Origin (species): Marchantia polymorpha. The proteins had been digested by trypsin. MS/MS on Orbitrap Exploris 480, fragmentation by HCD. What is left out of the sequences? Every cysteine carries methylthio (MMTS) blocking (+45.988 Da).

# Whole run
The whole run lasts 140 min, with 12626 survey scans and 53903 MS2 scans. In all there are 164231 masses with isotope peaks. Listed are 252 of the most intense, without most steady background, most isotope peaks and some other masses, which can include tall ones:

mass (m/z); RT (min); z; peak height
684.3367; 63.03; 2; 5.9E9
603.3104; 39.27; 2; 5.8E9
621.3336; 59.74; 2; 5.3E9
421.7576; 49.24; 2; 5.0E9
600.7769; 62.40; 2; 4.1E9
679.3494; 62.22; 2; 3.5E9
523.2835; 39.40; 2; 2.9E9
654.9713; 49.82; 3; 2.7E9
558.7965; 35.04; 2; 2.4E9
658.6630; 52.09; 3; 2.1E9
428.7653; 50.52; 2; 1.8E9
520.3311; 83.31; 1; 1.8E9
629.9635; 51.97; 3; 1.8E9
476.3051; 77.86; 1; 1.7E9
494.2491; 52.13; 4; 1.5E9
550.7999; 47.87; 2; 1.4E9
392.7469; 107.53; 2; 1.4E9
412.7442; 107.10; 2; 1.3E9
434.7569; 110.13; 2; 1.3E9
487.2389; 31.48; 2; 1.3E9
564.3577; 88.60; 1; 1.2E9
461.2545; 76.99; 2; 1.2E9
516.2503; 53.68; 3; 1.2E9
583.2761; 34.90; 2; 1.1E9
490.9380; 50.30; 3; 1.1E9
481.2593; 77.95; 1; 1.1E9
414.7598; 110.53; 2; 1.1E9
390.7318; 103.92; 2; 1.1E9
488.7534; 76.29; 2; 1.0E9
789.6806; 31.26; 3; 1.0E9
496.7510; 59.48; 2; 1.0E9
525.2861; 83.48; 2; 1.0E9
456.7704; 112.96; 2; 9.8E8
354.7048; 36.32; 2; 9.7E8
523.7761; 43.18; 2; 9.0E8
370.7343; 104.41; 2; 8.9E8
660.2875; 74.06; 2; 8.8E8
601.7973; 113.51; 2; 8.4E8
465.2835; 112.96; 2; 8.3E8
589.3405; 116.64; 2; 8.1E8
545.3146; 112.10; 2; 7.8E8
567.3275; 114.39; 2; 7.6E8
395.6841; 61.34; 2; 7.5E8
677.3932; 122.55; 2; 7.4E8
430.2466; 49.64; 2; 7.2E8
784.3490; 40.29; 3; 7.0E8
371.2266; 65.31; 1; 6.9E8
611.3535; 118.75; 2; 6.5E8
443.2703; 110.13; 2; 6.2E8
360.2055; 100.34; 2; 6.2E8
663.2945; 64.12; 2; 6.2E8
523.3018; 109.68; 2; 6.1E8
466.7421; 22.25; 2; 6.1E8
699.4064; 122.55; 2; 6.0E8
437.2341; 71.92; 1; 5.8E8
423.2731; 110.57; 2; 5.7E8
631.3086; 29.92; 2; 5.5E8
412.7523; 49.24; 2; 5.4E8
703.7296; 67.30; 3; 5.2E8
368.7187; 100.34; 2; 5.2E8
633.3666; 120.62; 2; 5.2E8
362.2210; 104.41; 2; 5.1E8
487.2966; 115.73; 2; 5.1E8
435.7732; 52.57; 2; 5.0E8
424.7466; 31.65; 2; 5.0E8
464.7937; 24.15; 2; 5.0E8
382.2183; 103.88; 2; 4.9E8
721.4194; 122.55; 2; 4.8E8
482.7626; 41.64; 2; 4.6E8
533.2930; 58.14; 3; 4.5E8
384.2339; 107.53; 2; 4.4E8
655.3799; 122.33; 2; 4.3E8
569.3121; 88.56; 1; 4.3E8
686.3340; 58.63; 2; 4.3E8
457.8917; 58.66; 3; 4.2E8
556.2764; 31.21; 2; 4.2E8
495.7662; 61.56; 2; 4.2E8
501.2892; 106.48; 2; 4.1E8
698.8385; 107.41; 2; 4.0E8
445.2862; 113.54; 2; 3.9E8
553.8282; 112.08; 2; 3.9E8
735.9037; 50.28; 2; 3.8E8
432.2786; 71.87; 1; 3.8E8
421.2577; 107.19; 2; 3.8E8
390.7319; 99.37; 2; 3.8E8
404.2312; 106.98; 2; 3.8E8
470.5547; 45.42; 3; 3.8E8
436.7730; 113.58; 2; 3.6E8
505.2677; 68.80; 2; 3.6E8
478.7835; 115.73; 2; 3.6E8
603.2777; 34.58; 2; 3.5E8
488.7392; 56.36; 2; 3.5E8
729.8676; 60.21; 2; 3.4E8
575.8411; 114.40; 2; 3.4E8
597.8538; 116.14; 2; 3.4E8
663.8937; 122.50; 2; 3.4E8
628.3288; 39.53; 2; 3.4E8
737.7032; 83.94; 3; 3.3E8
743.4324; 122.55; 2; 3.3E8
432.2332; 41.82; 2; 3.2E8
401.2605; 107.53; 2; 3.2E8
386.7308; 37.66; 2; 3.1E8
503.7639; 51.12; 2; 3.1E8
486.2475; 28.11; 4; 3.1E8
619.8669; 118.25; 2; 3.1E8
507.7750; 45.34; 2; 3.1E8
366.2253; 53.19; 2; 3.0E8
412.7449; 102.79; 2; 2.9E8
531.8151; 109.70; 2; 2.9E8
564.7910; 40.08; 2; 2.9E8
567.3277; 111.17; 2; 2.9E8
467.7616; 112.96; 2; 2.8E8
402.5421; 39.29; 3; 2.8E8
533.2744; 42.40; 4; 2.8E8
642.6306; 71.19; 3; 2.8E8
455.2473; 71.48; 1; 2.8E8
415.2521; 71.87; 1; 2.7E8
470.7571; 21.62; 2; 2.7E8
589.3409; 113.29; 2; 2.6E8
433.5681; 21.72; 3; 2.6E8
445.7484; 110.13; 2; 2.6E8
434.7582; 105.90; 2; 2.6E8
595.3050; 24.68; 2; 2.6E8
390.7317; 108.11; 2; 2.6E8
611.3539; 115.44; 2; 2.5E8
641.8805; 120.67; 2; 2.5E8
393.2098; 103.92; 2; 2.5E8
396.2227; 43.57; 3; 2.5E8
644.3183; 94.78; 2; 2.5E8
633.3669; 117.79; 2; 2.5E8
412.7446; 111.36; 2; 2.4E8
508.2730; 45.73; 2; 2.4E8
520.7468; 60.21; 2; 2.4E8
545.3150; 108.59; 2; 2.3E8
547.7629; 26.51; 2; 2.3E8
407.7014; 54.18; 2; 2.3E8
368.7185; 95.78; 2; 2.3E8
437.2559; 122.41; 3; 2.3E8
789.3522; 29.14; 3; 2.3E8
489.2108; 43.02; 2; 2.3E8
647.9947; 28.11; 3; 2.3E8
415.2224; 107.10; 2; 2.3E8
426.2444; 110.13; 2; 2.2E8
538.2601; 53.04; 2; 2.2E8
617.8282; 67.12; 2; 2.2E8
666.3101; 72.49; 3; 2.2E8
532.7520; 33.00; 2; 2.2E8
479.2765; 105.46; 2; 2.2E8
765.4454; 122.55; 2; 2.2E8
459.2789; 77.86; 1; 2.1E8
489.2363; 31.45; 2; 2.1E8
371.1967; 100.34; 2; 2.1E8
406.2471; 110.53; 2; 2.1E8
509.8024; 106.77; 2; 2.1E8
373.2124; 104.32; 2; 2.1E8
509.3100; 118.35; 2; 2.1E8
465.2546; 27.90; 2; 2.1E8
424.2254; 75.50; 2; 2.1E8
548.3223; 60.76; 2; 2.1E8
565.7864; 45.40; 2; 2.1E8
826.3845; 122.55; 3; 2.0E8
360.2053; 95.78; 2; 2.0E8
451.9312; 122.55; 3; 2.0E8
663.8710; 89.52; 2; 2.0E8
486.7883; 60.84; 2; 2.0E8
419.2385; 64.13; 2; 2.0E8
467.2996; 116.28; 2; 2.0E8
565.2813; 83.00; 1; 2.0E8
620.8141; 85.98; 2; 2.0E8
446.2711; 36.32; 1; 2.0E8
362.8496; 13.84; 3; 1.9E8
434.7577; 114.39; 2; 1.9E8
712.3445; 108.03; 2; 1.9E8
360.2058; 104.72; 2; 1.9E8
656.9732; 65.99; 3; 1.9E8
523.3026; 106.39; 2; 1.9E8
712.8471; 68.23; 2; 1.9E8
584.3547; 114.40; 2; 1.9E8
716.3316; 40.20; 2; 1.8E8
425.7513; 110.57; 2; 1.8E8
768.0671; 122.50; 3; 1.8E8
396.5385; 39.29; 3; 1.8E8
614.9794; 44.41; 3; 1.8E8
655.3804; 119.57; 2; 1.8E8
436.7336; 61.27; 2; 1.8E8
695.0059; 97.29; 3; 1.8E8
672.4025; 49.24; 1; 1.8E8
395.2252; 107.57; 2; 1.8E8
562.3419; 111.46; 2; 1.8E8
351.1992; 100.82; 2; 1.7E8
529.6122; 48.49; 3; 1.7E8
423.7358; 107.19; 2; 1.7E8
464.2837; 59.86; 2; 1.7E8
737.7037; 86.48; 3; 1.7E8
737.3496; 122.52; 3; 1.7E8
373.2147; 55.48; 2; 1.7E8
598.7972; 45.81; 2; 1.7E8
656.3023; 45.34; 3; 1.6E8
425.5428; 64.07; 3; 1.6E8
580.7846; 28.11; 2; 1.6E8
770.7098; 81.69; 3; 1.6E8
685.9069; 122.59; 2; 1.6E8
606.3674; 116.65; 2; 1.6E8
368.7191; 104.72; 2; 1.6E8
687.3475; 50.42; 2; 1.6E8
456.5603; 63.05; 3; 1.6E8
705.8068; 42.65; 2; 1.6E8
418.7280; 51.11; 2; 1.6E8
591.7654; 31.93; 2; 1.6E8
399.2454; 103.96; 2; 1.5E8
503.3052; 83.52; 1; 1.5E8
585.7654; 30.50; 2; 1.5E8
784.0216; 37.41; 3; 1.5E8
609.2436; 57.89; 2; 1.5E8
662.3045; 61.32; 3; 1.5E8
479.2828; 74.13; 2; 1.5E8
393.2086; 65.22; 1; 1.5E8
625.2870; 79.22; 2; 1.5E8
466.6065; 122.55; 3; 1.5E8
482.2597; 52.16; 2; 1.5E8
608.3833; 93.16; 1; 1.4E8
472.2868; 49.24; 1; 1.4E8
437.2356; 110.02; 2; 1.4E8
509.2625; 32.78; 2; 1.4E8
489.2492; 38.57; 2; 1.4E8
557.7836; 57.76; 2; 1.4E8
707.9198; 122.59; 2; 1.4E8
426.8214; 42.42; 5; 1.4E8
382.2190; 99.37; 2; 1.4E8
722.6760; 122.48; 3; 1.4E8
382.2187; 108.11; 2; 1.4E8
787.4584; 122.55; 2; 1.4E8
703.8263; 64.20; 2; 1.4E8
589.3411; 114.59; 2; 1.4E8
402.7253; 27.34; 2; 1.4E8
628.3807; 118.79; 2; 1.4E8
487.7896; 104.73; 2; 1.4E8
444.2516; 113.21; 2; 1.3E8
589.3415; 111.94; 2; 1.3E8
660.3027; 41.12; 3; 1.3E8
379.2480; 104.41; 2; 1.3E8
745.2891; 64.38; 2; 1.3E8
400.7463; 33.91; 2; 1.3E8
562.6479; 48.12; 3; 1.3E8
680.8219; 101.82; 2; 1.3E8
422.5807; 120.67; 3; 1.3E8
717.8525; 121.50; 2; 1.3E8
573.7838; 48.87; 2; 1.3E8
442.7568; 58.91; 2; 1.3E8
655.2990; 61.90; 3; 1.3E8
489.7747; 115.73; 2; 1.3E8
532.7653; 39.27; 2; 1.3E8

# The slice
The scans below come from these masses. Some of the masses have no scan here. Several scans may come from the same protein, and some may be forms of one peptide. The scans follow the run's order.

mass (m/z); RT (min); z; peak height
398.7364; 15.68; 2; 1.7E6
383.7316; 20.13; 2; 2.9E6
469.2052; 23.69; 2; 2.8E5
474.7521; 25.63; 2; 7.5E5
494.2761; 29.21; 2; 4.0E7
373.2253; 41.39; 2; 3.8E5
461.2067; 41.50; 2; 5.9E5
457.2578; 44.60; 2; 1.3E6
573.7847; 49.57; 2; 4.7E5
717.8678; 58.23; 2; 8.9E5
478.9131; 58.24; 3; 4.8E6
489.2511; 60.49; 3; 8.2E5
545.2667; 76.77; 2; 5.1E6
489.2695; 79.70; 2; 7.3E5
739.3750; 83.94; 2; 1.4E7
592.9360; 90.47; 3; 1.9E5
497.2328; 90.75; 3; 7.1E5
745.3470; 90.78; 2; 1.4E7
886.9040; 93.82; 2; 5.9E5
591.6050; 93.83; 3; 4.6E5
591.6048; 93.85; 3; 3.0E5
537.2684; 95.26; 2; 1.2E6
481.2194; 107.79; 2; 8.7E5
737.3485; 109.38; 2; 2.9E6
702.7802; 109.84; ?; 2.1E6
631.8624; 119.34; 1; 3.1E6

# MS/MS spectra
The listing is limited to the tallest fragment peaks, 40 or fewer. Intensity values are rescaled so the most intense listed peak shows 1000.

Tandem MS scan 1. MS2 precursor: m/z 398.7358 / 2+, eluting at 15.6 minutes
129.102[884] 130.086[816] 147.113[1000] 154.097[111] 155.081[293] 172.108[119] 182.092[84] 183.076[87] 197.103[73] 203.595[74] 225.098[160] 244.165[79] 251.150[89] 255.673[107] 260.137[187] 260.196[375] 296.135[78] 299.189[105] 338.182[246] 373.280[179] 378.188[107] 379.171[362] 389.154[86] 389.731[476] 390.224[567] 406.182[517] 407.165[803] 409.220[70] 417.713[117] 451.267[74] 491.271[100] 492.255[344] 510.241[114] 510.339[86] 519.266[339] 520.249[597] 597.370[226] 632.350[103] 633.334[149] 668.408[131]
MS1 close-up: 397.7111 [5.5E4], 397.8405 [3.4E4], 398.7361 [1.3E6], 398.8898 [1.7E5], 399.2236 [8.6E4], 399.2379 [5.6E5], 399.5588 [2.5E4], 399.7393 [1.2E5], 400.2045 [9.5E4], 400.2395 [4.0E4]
Proposed sequence: QASHLLK
Match probability: 0.99
Protein: Glyceraldehyde-3-phosphate dehydrogenase (AXG93_4577s1050, A0A176W4W7)
Peak annotations: 147.11 is y1 | 129.10 is y1-H2O | 130.09 is y1-NH3 | 407.17 is b4-NH3 | 520.25 is b5-NH3 | 390.22 is p-NH3 2+ | 406.18 is b4-H2O | 389.73 is p-H2O 2+ | 260.20 is y2 | 519.27 is b5-H2O | 338.18 is internal-SHL | 597.37 is y5 | 260.14 is b5-H2O 2+ | 373.28 is y3 | 225.10 is internal-SH | 633.33 is b6-NH3 | 668.41 is y6 | 172.11 is a2 | 255.67 is y4 2+ | 299.19 is y5 2+ | 632.35 is b6-H2O | 251.15 is internal-HL | 183.08 is b2-NH3 | 510.34 is y4 | 182.09 is b2-H2O | 296.14 is internal-ASH | 451.27 is internal-SHLL | 203.60 is b4-H2O 2+ | 197.10 is internal-SH-CO | 409.22 is internal-ASHL

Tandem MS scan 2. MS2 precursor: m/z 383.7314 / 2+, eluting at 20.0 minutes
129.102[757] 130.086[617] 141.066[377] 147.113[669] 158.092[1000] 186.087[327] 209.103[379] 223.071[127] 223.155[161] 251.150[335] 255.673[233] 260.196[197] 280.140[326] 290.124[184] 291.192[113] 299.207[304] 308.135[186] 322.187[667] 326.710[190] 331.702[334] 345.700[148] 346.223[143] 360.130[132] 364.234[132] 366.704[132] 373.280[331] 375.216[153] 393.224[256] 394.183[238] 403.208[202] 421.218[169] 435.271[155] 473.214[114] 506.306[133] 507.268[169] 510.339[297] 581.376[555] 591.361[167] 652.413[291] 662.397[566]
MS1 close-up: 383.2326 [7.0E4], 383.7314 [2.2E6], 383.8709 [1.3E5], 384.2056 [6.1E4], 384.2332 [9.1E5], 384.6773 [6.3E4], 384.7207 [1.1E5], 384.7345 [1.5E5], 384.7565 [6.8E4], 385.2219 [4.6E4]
Proposed sequence: NAAHLLK
Match probability: 0.99
Protein: a variant or close relative of Glyceraldehyde-3-phosphate dehydrogenase (AXG93_4577s1050, A0A176W4W7)
Peak annotations: 158.09 is a2 | 129.10 is y1-H2O | 147.11 is y1 | 322.19 is internal-AHL | 130.09 is y1-NH3 | 581.38 is y5 | 209.10 is internal-AH | 251.15 is internal-HL | 373.28 is y3 | 186.09 is b2 | 280.14 is internal-AAH | 510.34 is y4 | 652.41 is y6 | 393.22 is internal-AAHL | 394.18 is b4 | 255.67 is y4 2+ | 260.20 is y2 | 326.71 is y6 2+ | 507.27 is b5 | 223.16 is internal-HL-CO | 435.27 is internal-AHLL | 375.22 is p-NH3 2+ | 364.23 is internal-HLL | 291.19 is y5 2+

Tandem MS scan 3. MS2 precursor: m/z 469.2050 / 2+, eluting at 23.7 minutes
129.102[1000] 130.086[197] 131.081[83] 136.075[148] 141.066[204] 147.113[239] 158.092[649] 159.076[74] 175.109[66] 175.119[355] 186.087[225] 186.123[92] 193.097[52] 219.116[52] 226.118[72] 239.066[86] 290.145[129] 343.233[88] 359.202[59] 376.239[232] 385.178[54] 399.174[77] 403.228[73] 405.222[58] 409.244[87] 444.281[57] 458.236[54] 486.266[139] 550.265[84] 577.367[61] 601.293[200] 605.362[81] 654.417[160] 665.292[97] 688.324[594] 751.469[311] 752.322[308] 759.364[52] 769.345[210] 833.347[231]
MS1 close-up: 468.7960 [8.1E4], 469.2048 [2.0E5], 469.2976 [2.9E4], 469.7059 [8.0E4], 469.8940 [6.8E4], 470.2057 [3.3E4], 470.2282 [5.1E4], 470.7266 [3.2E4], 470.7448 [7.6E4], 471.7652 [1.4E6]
Proposed sequence: NASDM[Oxidation]LDR
Match probability: 0.99
Protein: ATP synthase subunit gamma, mitochondrial (Mp_7g05150, A0AAF6BWB4)
Peak annotations: 158.09 is a2 | 688.32 is y6-CH4SO | 175.12 is y1 | 752.32 is y6 | 186.09 is b2 | 601.29 is y5-CH4SO | 486.27 is y4-CH4SO | 290.15 is y2 | 665.29 is y5 | 550.27 is y4 | 403.23 is y3 | 759.36 is y7-CH4SO

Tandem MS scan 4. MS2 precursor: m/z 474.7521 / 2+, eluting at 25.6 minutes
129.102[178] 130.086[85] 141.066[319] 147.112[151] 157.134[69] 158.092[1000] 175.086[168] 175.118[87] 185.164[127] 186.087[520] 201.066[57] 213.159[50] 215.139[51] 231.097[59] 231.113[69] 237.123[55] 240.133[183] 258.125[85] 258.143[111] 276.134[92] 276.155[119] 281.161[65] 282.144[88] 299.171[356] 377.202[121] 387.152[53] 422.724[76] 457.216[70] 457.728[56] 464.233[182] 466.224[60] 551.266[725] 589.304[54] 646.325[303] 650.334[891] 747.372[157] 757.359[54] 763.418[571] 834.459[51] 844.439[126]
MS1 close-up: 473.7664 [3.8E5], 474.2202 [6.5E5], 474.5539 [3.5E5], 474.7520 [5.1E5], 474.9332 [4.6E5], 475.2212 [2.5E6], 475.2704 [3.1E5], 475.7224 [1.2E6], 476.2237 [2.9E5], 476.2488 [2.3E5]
Proposed sequence: NALVSSTEK
Match probability: 0.99
Protein: acetate--CoA ligase (AXG93_1793s1250, A0A176WHU6)
Peak annotations: 158.09 is a2 | 650.33 is y6 | 551.27 is y5 | 763.42 is y7 | 186.09 is b2 | 299.17 is b3 | 464.23 is y4 | 129.10 is y1-H2O | 147.11 is y1 | 185.16 is internal-LV-CO | 377.20 is y3 | 276.16 is y2 | 258.14 is y2-H2O | 276.13 is y5 2+ | 282.14 is b3-NH3 | 130.09 is y1-NH3 | 281.16 is b3-H2O | 231.10 is internal-TE | 834.46 is y8 | 213.16 is internal-LV

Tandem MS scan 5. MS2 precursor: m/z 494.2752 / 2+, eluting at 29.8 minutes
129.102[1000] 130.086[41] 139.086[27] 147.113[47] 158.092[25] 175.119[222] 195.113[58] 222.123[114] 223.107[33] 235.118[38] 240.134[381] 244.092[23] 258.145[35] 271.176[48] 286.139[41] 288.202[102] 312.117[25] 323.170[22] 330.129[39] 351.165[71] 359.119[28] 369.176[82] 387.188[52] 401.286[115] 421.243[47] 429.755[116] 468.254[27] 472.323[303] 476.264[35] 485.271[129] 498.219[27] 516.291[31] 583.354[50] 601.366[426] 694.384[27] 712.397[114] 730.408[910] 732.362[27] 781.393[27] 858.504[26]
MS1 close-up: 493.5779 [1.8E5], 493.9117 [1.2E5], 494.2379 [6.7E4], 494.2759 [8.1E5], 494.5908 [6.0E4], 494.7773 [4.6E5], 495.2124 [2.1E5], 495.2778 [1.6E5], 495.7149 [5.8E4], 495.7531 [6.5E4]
Proposed sequence: EKEEALLR
Match probability: 0.99
Protein: RING-type E3 ubiquitin transferase (AXG93_2318s1000, A0A176VN66)
Peak annotations: 730.41 is y6 | 601.37 is y5 | 240.13 is b2-H2O | 472.32 is y4 | 175.12 is y1 | 485.27 is p-H2O 2+ | 429.76 is y7 2+ | 401.29 is y3 | 712.40 is y6-H2O | 288.20 is y2 | 369.18 is b3-H2O | 387.19 is b3 | 583.35 is y5-H2O | 271.18 is y2-NH3 | 421.24 is y7-NH3 2+ | 330.13 is internal-EEA | 258.15 is b2 | 498.22 is b4-H2O | 858.50 is y7 | 312.12 is internal-EEA-H2O | 158.09 is y1-NH3

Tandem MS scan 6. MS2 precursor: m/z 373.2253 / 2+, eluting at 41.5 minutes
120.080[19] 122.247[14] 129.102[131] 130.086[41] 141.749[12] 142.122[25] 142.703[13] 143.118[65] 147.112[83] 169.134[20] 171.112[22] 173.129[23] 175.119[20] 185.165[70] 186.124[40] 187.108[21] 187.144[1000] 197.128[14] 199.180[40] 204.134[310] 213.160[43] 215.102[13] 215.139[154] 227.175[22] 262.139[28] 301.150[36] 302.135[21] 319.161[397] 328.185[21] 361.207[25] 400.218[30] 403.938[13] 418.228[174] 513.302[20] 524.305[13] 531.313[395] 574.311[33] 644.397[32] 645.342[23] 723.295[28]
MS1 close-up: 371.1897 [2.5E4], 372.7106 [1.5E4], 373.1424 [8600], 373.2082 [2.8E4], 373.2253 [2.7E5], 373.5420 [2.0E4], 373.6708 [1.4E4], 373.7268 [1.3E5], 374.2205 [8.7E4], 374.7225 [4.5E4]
Proposed sequence: TLLVDGK
Match probability: 0.99
Protein: a variant or close relative of Glyceraldehyde-3-phosphate dehydrogenase (AXG93_4577s1050, A0A176W4W7)
Peak annotations: 187.14 is a2 | 319.16 is y3 | 531.31 is y5 | 204.13 is y2 | 418.23 is y4 | 215.14 is b2 | 129.10 is y1-H2O | 147.11 is y1 | 185.17 is internal-LV-CO | 213.16 is internal-LV | 130.09 is y1-NH3 | 186.12 is y2-H2O | 199.18 is internal-LL-CO | 301.15 is y3-H2O | 644.40 is y6 | 400.22 is y4-H2O | 227.18 is internal-LL | 302.14 is y3-NH3 | 328.19 is internal-LVD | 187.11 is y2-NH3 | 513.30 is y5-H2O | 197.13 is b2-H2O | 524.31 is b5-H2O | 215.10 is internal-VD

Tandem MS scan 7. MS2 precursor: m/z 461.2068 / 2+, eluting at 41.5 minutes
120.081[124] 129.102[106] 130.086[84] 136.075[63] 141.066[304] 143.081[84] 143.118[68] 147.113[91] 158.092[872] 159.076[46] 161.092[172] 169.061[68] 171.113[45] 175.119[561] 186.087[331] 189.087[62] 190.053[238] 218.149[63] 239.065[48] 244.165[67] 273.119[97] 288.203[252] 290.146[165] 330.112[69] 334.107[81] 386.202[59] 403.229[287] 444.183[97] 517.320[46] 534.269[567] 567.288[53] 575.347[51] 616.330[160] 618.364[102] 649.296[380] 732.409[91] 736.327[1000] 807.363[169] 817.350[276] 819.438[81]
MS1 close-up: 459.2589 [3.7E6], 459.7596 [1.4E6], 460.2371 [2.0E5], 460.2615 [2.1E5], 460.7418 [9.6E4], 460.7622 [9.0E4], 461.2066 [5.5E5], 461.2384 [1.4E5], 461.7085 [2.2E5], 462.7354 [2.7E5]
Against scan 3, the neutral mass is about 16.00 Da lighter. The peaks in common include that scan's b2, y1, y2 and y3. Shifted by that mass: that scan's y4 to 534.27, y5 to 649.30, y6 to 736.33.
Proposed sequence: NASDMLDR
Match probability: 0.99
Protein: ATP synthase subunit gamma, mitochondrial (Mp_7g05150, A0AAF6BWB4)
Peak annotations: 736.33 is y6 | 158.09 is a2 | 534.27 is y4 | 175.12 is y1 | 649.30 is y5 | 186.09 is b2 | 141.07 is internal-AS-H2O | 403.23 is y3 | 807.36 is y7 | 290.15 is y2 | 273.12 is b3 | 334.11 is internal-SDM | 169.06 is b2-NH3 | 386.20 is y3-NH3 | 159.08 is internal-AS

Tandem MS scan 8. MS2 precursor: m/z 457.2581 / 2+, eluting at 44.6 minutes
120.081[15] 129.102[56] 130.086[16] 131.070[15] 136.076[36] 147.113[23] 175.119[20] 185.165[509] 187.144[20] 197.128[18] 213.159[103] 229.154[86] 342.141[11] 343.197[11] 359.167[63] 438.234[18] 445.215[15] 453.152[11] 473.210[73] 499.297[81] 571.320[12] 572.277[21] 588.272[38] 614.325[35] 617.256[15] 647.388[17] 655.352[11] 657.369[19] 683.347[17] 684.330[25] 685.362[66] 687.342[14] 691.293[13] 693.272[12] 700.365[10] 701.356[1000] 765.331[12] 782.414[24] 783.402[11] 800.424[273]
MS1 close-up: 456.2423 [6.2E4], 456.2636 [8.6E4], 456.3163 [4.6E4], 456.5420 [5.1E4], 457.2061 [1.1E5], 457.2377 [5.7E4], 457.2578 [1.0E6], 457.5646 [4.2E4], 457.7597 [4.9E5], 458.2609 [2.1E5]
Proposed sequence: IVSDRNPL
Match probability: 0.99
Protein: Glyceraldehyde-3-phosphate dehydrogenase (AXG93_4577s1050, A0A176W4W7)
Peak annotations: 701.36 is y6 | 185.17 is a2 | 800.42 is y7 | 213.16 is b2 | 229.15 is y2 | 499.30 is y4 | 473.21 is internal-SDRN | 685.36 is b6 | 359.17 is internal-SDR | 614.33 is y5 | 684.33 is y6-NH3 | 782.41 is b7 | 657.37 is a6 | 683.35 is y6-H2O | 571.32 is b5 | 783.40 is y7-NH3 | 343.20 is y3

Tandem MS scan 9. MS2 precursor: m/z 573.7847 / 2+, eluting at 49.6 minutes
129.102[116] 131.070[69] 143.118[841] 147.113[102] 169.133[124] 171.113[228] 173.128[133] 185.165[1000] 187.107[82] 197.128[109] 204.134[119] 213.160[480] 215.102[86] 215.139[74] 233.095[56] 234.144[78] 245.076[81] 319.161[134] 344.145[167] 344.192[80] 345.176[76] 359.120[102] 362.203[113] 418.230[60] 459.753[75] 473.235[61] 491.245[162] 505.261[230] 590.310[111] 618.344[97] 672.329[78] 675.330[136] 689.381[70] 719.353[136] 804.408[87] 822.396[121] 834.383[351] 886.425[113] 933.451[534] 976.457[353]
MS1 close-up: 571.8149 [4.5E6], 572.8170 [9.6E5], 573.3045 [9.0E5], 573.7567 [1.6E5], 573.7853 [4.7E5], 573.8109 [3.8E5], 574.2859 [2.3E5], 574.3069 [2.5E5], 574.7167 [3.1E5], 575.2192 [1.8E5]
Proposed sequence: AVGDDAISVDGK
Match probability: 0.99
Protein: Glyceraldehyde-3-phosphate dehydrogenase (AXG93_4577s1050, A0A176W4W7)
Peak annotations: 143.12 is a2 | 976.46 is y10 | 505.26 is y5 | 171.11 is b2 | 319.16 is y3 | 204.13 is y2 | 129.10 is y1-H2O | 359.12 is internal-GDDA | 147.11 is y1 | 618.34 is y6 | 804.41 is y8 | 187.11 is y2-NH3 | 689.38 is y7 | 418.23 is y4

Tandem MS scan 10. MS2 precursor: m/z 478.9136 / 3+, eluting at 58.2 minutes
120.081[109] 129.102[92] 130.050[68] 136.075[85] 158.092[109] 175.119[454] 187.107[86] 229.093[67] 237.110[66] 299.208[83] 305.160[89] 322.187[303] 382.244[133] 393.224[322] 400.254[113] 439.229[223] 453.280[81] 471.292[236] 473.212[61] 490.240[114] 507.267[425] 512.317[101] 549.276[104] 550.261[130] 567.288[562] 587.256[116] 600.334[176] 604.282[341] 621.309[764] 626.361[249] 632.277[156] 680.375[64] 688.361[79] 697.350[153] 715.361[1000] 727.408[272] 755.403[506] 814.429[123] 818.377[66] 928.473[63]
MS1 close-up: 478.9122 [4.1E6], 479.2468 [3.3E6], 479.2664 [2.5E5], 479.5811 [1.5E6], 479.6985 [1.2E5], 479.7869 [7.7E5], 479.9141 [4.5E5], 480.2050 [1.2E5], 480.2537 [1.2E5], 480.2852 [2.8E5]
Proposed sequence: KGLTAEDVNNAFR
Match probability: 0.99
Protein: a variant or close relative of Glyceraldehyde-3-phosphate dehydrogenase (AXG93_4577s1050, A0A176W4W7)
Peak annotations: 715.36 is b7 | 621.31 is y5 | 175.12 is y1 | 507.27 is y4 | 604.28 is y5-NH3 | 393.22 is y3 | 322.19 is y2 | 471.29 is b5 | 600.33 is b6 | 697.35 is b7-H2O | 382.24 is b4-H2O | 814.43 is b8 | 490.24 is y4-NH3 | 400.25 is b4 | 158.09 is y1-NH3 | 120.08 is Imm-F | 305.16 is y2-NH3 | 299.21 is b3 | 453.28 is b5-H2O | 229.09 is internal-NN | 818.38 is y7-NH3 | 928.47 is b9

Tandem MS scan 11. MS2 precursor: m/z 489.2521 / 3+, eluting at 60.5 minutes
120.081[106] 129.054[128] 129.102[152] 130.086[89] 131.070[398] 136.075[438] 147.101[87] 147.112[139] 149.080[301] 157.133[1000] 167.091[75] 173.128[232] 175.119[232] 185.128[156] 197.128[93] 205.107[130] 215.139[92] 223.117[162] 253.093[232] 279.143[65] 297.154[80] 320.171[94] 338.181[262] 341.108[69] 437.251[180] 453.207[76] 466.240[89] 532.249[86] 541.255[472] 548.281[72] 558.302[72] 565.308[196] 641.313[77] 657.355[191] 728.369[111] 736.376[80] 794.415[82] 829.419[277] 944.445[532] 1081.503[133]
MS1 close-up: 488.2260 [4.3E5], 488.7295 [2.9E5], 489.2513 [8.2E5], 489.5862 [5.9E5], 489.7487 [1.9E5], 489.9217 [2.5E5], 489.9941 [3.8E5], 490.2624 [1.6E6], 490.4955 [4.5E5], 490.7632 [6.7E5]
Proposed sequence: AISLHDTYQVYR
Match probability: 0.99
Protein: Tubby C-terminal domain-containing protein (AXG93_3040s1160, A0A176VZR2)
Peak annotations: 157.13 is a2 | 944.45 is y7 | 541.26 is y8 2+ | 136.08 is Imm-Y | 829.42 is y6 | 338.18 is y2 | 253.09 is internal-HD | 175.12 is y1 | 565.31 is y4 | 437.25 is y3 | 185.13 is b2 | 1081.50 is y8 | 728.37 is y5 | 320.17 is y2-H2O | 532.25 is y8-H2O 2+ | 641.31 is y10 2+ | 453.21 is internal-SLHD | 548.28 is y4-NH3

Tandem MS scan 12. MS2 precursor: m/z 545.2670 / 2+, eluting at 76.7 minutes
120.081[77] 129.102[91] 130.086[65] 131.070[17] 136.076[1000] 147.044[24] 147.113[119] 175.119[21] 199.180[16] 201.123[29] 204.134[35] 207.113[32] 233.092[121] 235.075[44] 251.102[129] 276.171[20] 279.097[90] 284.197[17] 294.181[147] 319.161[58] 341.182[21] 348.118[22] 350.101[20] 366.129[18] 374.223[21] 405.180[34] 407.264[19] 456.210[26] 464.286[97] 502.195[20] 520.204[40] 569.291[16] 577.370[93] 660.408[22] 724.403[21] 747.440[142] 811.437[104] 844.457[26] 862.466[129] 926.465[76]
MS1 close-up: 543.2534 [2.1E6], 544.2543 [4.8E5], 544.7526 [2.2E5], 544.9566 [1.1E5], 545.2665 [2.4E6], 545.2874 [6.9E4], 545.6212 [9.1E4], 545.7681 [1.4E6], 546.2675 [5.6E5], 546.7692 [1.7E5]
Proposed sequence: YDSM[Oxidation]LGIFK
Match probability: 0.99
Protein: a variant or close relative of Glyceraldehyde-3-phosphate dehydrogenase (AXG93_4577s1050, A0A176W4W7)
Peak annotations: 136.08 is Imm-Y | 294.18 is y2 | 747.44 is y7-CH4SO | 862.47 is y8-CH4SO | 251.10 is a2 | 147.11 is y1 | 811.44 is y7 | 464.29 is y4 | 577.37 is y5 | 129.10 is y1-H2O | 279.10 is b2 | 120.08 is Imm-F | 926.47 is y8 | 130.09 is y1-NH3 | 235.08 is internal-SM[Oxidation] | 405.18 is internal-SM[Oxidation]LG | 348.12 is b3-H2O | 660.41 is y6-CH4SO | 724.40 is y6 | 350.10 is internal-DSM[Oxidation] | 276.17 is y2-H2O | 407.26 is y3 | 366.13 is b3 | 284.20 is internal-LGI

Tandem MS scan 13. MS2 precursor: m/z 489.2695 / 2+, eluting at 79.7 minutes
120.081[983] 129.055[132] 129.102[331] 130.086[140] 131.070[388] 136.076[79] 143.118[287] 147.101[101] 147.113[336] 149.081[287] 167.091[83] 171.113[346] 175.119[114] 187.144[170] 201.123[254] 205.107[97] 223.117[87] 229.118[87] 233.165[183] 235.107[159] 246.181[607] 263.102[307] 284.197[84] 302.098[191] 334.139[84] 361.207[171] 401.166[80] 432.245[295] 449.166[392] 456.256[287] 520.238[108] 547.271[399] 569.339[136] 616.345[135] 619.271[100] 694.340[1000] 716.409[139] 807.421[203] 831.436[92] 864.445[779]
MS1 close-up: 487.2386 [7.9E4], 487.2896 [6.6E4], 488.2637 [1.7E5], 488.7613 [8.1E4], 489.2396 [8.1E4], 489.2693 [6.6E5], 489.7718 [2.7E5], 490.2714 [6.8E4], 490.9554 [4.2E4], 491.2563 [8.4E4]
Proposed sequence: LGIFDADVK
Match probability: 0.99
Protein: Glyceraldehyde-3-phosphate dehydrogenase (AXG93_4577s1050, A0A176W4W7)
Peak annotations: 694.34 is y6 | 120.08 is Imm-F | 864.45 is y8 | 246.18 is y2 | 547.27 is y5 | 449.17 is internal-FDAD | 171.11 is b2 | 147.11 is y1 | 129.10 is y1-H2O | 263.10 is internal-FD | 432.25 is y4 | 143.12 is a2 | 807.42 is y7 | 302.10 is internal-DAD | 361.21 is y3 | 235.11 is internal-FD-CO | 130.09 is y1-NH3 | 284.20 is b3 | 334.14 is internal-FDA | 401.17 is internal-DADV

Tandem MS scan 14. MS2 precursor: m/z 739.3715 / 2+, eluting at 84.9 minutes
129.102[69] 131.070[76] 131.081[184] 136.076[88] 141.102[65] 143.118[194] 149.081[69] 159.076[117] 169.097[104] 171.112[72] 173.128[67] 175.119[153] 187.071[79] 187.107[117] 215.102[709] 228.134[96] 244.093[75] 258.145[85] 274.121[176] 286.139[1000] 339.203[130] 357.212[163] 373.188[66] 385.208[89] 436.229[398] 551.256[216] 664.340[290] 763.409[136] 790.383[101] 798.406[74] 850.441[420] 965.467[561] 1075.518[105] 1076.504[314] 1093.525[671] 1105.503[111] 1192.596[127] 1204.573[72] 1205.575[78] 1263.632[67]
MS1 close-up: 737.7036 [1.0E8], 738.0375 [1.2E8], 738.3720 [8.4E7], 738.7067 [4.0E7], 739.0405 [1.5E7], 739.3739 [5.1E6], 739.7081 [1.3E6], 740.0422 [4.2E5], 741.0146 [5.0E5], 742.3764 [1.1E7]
Proposed sequence: unidentified

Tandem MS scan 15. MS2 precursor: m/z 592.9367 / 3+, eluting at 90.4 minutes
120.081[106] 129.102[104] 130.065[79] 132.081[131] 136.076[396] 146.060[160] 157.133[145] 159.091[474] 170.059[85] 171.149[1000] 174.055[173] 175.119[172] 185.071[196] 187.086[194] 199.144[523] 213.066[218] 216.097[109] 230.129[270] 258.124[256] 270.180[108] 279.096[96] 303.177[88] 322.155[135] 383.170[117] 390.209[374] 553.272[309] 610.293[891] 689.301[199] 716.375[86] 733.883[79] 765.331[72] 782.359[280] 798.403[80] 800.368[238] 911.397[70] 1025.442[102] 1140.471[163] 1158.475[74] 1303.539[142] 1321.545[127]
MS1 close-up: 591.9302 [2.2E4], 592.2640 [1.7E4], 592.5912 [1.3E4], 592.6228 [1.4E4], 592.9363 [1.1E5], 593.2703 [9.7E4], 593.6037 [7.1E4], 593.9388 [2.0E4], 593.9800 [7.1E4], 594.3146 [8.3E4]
Proposed sequence: VVAWYDNEW[Trp->Kynurenin]GYSQR
Match probability: 0.90
Protein: Glyceraldehyde-3-phosphate dehydrogenase (AXG93_4577s1050, A0A176W4W7)
Peak annotations: 171.15 is a2 | 610.29 is y5 | 199.14 is b2 | 159.09 is Imm-W | 136.08 is Imm-Y | 390.21 is y3 | 553.27 is y4 | 782.36 is y6-H2O | 230.13 is internal-AW-CO | 258.12 is internal-AW | 800.37 is y6 | 175.12 is y1 | 1140.47 is y9-H2O | 1303.54 is y10-H2O | 1321.55 is y10 | 216.10 is internal-SQ | 270.18 is b3 | 1025.44 is y8-H2O | 279.10 is internal-YD | 303.18 is y2 | 1158.48 is y9 | 911.40 is y7-H2O

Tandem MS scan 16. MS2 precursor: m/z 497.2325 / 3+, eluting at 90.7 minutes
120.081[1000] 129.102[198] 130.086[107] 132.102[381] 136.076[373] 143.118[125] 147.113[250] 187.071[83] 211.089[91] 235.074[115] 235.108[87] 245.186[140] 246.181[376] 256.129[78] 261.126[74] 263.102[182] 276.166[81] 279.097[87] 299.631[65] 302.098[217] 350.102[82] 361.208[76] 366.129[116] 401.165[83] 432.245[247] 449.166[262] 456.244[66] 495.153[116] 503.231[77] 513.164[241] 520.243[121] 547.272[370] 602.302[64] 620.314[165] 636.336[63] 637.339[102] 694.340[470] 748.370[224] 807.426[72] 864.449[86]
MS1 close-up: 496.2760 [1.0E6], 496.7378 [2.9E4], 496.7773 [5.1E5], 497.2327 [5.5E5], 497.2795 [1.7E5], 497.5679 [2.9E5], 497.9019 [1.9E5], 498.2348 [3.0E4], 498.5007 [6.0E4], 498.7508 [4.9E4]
Relative to scan 13, this peptide measures about 512.15 Da heavier. Shared peaks include that scan's y1, y2, y3, y4, y5, y6, y7 and y8.
Proposed sequence: YDSM[Oxidation]LGIFDADVK
Match probability: 0.99
Protein: Glyceraldehyde-3-phosphate dehydrogenase (AXG93_4577s1050, A0A176W4W7)
Peak annotations: 120.08 is Imm-F | 694.34 is y6 | 246.18 is y2 | 136.08 is Imm-Y | 547.27 is y5 | 449.17 is b4-CH4SO | 147.11 is y1 | 432.25 is y4 | 513.16 is b4 | 302.10 is internal-DAD | 129.10 is y1-H2O | 263.10 is internal-FD | 495.15 is b4-H2O | 366.13 is b3 | 235.07 is internal-SM[Oxidation] | 130.09 is y1-NH3 | 279.10 is b2 | 235.11 is internal-FD-CO | 864.45 is y8 | 187.07 is internal-DA | 401.17 is internal-DADV | 350.10 is internal-DSM[Oxidation] | 361.21 is y3 | 261.13 is internal-M[Oxidation]L | 807.43 is y7

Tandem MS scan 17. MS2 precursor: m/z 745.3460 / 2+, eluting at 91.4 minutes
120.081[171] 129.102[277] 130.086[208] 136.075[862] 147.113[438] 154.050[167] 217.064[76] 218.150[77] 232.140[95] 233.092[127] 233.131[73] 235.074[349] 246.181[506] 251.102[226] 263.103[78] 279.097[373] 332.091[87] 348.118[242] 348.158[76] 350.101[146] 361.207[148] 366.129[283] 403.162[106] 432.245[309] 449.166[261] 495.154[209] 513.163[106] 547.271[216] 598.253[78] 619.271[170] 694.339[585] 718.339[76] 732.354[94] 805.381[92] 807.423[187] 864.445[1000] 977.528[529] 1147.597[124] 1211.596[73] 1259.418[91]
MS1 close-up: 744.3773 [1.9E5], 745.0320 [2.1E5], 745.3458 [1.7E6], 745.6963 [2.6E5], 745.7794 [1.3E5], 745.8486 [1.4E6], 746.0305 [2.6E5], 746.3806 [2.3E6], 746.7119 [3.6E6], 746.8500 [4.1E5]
Same neutral mass as scan 16, at another charge. Recurring here: scan 16's y1, y2, y3, y4, y5, y6, y7 and y8.
Proposed sequence: YDSM[Oxidation]LGIFDADVK
Match probability: 0.99
Protein: Glyceraldehyde-3-phosphate dehydrogenase (AXG93_4577s1050, A0A176W4W7)
Peak annotations: 864.45 is y8 | 136.08 is Imm-Y | 694.34 is y6 | 977.53 is y9 | 246.18 is y2 | 147.11 is y1 | 279.10 is b2 | 235.07 is internal-SM[Oxidation] | 432.25 is y4 | 366.13 is b3 | 129.10 is y1-H2O | 449.17 is b4-CH4SO | 348.12 is b3-H2O | 251.10 is a2 | 547.27 is y5 | 495.15 is b4-H2O | 130.09 is y1-NH3 | 807.42 is y7 | 120.08 is Imm-F | 619.27 is b6-CH4SO | 361.21 is y3 | 350.10 is internal-DSM[Oxidation] | 1147.60 is y11-CH4SO | 513.16 is b4 | 732.35 is b7-CH4SO | 332.09 is internal-DSM[Oxidation]-H2O | 263.10 is internal-FD | 217.06 is internal-SM[Oxidation]-H2O | 348.16 is internal-SM[Oxidation]L | 1211.60 is y11

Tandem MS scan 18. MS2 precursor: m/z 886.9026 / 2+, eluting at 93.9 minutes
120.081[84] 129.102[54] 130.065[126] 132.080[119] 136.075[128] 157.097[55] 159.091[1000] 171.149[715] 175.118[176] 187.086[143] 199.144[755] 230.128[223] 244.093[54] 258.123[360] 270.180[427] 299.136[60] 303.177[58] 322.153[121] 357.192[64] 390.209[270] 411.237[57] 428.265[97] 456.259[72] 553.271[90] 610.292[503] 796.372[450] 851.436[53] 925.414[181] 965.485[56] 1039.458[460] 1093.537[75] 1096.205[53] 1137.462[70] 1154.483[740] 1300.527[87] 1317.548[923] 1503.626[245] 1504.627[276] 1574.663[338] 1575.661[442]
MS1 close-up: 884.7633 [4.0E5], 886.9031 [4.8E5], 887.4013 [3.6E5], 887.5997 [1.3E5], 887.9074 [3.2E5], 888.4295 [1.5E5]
Against scan 15, this peptide measures about 4.00 Da lighter. The peaks in common include scan 15's b2, b3, y1, y2, y3, y4 and y5. Moved by the same mass: scan 15's y6 to 796.37, y9 to 1154.48, y10 to 1317.55.
Proposed sequence: VVAWYDNEWGYSQR
Match probability: 0.99
Protein: Glyceraldehyde-3-phosphate dehydrogenase (AXG93_4577s1050, A0A176W4W7)
Peak annotations: 159.09 is Imm-W | 1317.55 is y10 | 199.14 is b2 | 1154.48 is y9 | 171.15 is a2 | 610.29 is y5 | 1039.46 is y8 | 796.37 is y6 | 1575.66 is y12 M+1 | 270.18 is b3 | 258.12 is internal-AW | 1574.66 is y12 | 1504.63 is y11 M+1 | 390.21 is y3 | 1503.63 is y11 | 230.13 is internal-AW-CO | 925.41 is y7 | 175.12 is y1 | 136.08 is Imm-Y | 428.27 is a4 | 553.27 is y4 | 1300.53 is y10-NH3 | 456.26 is b4 | 1137.46 is y9-NH3 | 357.19 is internal-VAW | 303.18 is y2 | 244.09 is internal-NE

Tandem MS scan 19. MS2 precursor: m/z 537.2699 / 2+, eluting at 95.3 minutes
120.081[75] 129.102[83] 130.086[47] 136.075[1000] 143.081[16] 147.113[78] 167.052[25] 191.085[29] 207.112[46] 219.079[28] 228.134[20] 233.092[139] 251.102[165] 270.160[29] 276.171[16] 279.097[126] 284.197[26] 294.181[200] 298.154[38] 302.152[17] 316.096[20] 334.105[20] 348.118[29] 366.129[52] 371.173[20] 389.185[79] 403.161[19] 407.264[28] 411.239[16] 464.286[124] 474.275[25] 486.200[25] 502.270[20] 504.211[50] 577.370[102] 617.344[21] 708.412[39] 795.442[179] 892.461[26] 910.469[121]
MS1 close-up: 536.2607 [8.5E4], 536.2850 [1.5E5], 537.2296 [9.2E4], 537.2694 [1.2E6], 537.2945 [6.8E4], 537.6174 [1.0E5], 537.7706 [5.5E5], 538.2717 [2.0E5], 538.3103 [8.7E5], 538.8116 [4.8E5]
Compared with scan 12, this peptide measures about 15.99 Da lighter. Shared peaks include scan 12's b2, b3, y1, y2, y3, y4 and y5. Moved by the same mass: that scan's y6 to 708.41, y7 to 795.44, y8 to 910.47.
Proposed sequence: YDSMLGIFK
Match probability: 0.99
Protein: a variant or close relative of Glyceraldehyde-3-phosphate dehydrogenase (AXG93_4577s1050, A0A176W4W7)
Peak annotations: 136.08 is Imm-Y | 294.18 is y2 | 795.44 is y7 | 251.10 is a2 | 279.10 is b2 | 464.29 is y4 | 910.47 is y8 | 577.37 is y5 | 129.10 is y1-H2O | 389.19 is internal-SMLG | 147.11 is y1 | 120.08 is Imm-F | 366.13 is b3 | 130.09 is y1-NH3 | 708.41 is y6 | 348.12 is b3-H2O | 191.09 is internal-SM-CO | 219.08 is internal-SM | 407.26 is y3 | 284.20 is internal-LGI | 892.46 is y8-H2O | 316.10 is internal-DSM-H2O | 334.11 is internal-DSM | 302.15 is internal-MLG | 276.17 is y2-H2O

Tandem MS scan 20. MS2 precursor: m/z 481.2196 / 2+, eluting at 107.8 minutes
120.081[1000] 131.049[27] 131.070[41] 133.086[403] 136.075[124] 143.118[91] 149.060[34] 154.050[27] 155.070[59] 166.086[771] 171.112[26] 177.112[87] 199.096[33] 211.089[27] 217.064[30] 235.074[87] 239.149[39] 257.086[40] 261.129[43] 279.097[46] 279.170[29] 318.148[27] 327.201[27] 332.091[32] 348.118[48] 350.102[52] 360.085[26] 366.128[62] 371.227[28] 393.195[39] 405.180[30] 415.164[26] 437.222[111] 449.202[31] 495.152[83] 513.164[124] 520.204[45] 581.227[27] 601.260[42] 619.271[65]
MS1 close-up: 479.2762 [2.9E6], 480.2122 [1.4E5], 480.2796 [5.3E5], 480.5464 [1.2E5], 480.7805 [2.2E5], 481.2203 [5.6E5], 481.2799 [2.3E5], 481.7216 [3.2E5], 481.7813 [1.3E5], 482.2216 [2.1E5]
Against scan 12, this peptide measures about 128.09 Da lighter. Recurring here: scan 12's b2 and b3. Shifted by that mass: that scan's y2 to 166.09 (y1 here), y3 to 279.17 (y2 here).
Proposed sequence: YDSM[Oxidation]LGIF
Match probability: 0.99
Protein: Glyceraldehyde-3-phosphate dehydrogenase (AXG93_4577s1050, A0A176W4W7)
Peak annotations: 120.08 is Imm-F | 166.09 is y1 | 513.16 is b4 | 136.08 is Imm-Y | 143.12 is internal-LG-CO | 235.07 is internal-SM[Oxidation] | 495.15 is b4-H2O | 619.27 is b6-CH4SO | 366.13 is b3 | 350.10 is internal-DSM[Oxidation] | 348.12 is b3-H2O | 279.10 is b2 | 332.09 is internal-DSM[Oxidation]-H2O | 405.18 is internal-SM[Oxidation]LG | 217.06 is internal-SM[Oxidation]-H2O | 279.17 is y2 | 318.15 is internal-M[Oxidation]LG | 171.11 is internal-LG

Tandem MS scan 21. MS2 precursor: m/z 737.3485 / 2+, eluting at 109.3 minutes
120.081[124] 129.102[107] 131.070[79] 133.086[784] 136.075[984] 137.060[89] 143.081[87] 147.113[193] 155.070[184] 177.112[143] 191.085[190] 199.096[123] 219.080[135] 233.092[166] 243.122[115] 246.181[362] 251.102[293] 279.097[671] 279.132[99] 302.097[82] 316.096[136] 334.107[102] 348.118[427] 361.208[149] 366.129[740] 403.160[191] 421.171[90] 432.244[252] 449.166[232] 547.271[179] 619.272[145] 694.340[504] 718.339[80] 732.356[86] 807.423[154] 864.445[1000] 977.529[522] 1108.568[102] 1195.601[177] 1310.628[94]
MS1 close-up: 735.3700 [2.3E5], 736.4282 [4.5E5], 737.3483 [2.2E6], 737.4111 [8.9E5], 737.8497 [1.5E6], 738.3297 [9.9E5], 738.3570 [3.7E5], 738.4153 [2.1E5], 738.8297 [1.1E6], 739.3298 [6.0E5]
Compared with scan 16, the neutral mass is about 15.99 Da lighter. Recurring here: that scan's y1, y2, y3, y4, y5, y6, y7 and y8.
Proposed sequence: YDSMLGIFDADVK
Match probability: 0.99
Protein: Glyceraldehyde-3-phosphate dehydrogenase (AXG93_4577s1050, A0A176W4W7)
Peak annotations: 864.45 is y8 | 136.08 is Imm-Y | 366.13 is b3 | 279.10 is b2 | 977.53 is y9 | 694.34 is y6 | 348.12 is b3-H2O | 246.18 is y2 | 251.10 is a2 | 432.24 is y4 | 449.17 is internal-FDAD | 147.11 is y1 | 191.09 is internal-SM-CO | 547.27 is y5 | 1195.60 is y11 | 807.42 is y7 | 361.21 is y3 | 316.10 is internal-DSM-H2O | 219.08 is internal-SM | 120.08 is Imm-F | 129.10 is y1-H2O | 1108.57 is y10 | 334.11 is internal-DSM | 1310.63 is y12 | 302.10 is internal-DAD

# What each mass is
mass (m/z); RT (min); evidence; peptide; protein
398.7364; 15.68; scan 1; QASHLLK; Glyceraldehyde-3-phosphate dehydrogenase (A0A176W4W7)
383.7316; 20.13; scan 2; NAAHLLK; a variant or close relative of Glyceraldehyde-3-phosphate dehydrogenase (A0A176W4W7)
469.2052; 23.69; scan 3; NASDM[Oxidation]LDR; ATP synthase subunit gamma, mitochondrial (A0AAF6BWB4)
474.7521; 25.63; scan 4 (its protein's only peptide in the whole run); NALVSSTEK; acetate--CoA ligase (A0A176WHU6) (rests on one peptide)
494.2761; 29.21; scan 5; EKEEALLR; RING-type E3 ubiquitin transferase (A0A176VN66)
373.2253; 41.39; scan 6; TLLVDGK; a variant or close relative of Glyceraldehyde-3-phosphate dehydrogenase (A0A176W4W7)
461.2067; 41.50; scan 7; NASDMLDR; ATP synthase subunit gamma, mitochondrial (A0AAF6BWB4)
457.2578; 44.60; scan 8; IVSDRNPL; Glyceraldehyde-3-phosphate dehydrogenase (A0A176W4W7)
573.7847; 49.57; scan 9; AVGDDAISVDGK; Glyceraldehyde-3-phosphate dehydrogenase (A0A176W4W7)
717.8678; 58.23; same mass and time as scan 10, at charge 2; KGLTAEDVNNAFR; a variant or close relative of Glyceraldehyde-3-phosphate dehydrogenase (A0A176W4W7)
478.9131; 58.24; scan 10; KGLTAEDVNNAFR; a variant or close relative of Glyceraldehyde-3-phosphate dehydrogenase (A0A176W4W7)
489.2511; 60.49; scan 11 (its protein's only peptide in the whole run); AISLHDTYQVYR; Tubby C-terminal domain-containing protein (A0A176VZR2) (rests on one peptide)
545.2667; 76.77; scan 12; YDSM[Oxidation]LGIFK; a variant or close relative of Glyceraldehyde-3-phosphate dehydrogenase (A0A176W4W7)
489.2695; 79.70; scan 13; LGIFDADVK; Glyceraldehyde-3-phosphate dehydrogenase (A0A176W4W7)
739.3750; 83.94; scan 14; unknown; -
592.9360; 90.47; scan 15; VVAWYDNEW[Trp->Kynurenin]GYSQR; Glyceraldehyde-3-phosphate dehydrogenase (A0A176W4W7)
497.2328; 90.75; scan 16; YDSM[Oxidation]LGIFDADVK; Glyceraldehyde-3-phosphate dehydrogenase (A0A176W4W7)
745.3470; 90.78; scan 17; YDSM[Oxidation]LGIFDADVK; Glyceraldehyde-3-phosphate dehydrogenase (A0A176W4W7)
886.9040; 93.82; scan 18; VVAWYDNEWGYSQR; Glyceraldehyde-3-phosphate dehydrogenase (A0A176W4W7)
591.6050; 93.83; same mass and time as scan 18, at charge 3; VVAWYDNEWGYSQR; Glyceraldehyde-3-phosphate dehydrogenase (A0A176W4W7)
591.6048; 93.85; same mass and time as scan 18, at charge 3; VVAWYDNEWGYSQR; Glyceraldehyde-3-phosphate dehydrogenase (A0A176W4W7)
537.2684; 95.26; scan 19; YDSMLGIFK; a variant or close relative of Glyceraldehyde-3-phosphate dehydrogenase (A0A176W4W7)
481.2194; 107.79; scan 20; YDSM[Oxidation]LGIF; Glyceraldehyde-3-phosphate dehydrogenase (A0A176W4W7)
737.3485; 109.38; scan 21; YDSMLGIFDADVK; Glyceraldehyde-3-phosphate dehydrogenase (A0A176W4W7)
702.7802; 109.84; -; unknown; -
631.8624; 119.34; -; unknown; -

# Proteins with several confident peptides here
- Scans 1, 2, 6, 8, 9, 10, 12, 13, 15, 16, 17, 18, 19, 20 and 21: 11 peptides of Glyceraldehyde-3-phosphate dehydrogenase (AXG93_4577s1050, A0A176W4W7) or of its close relatives.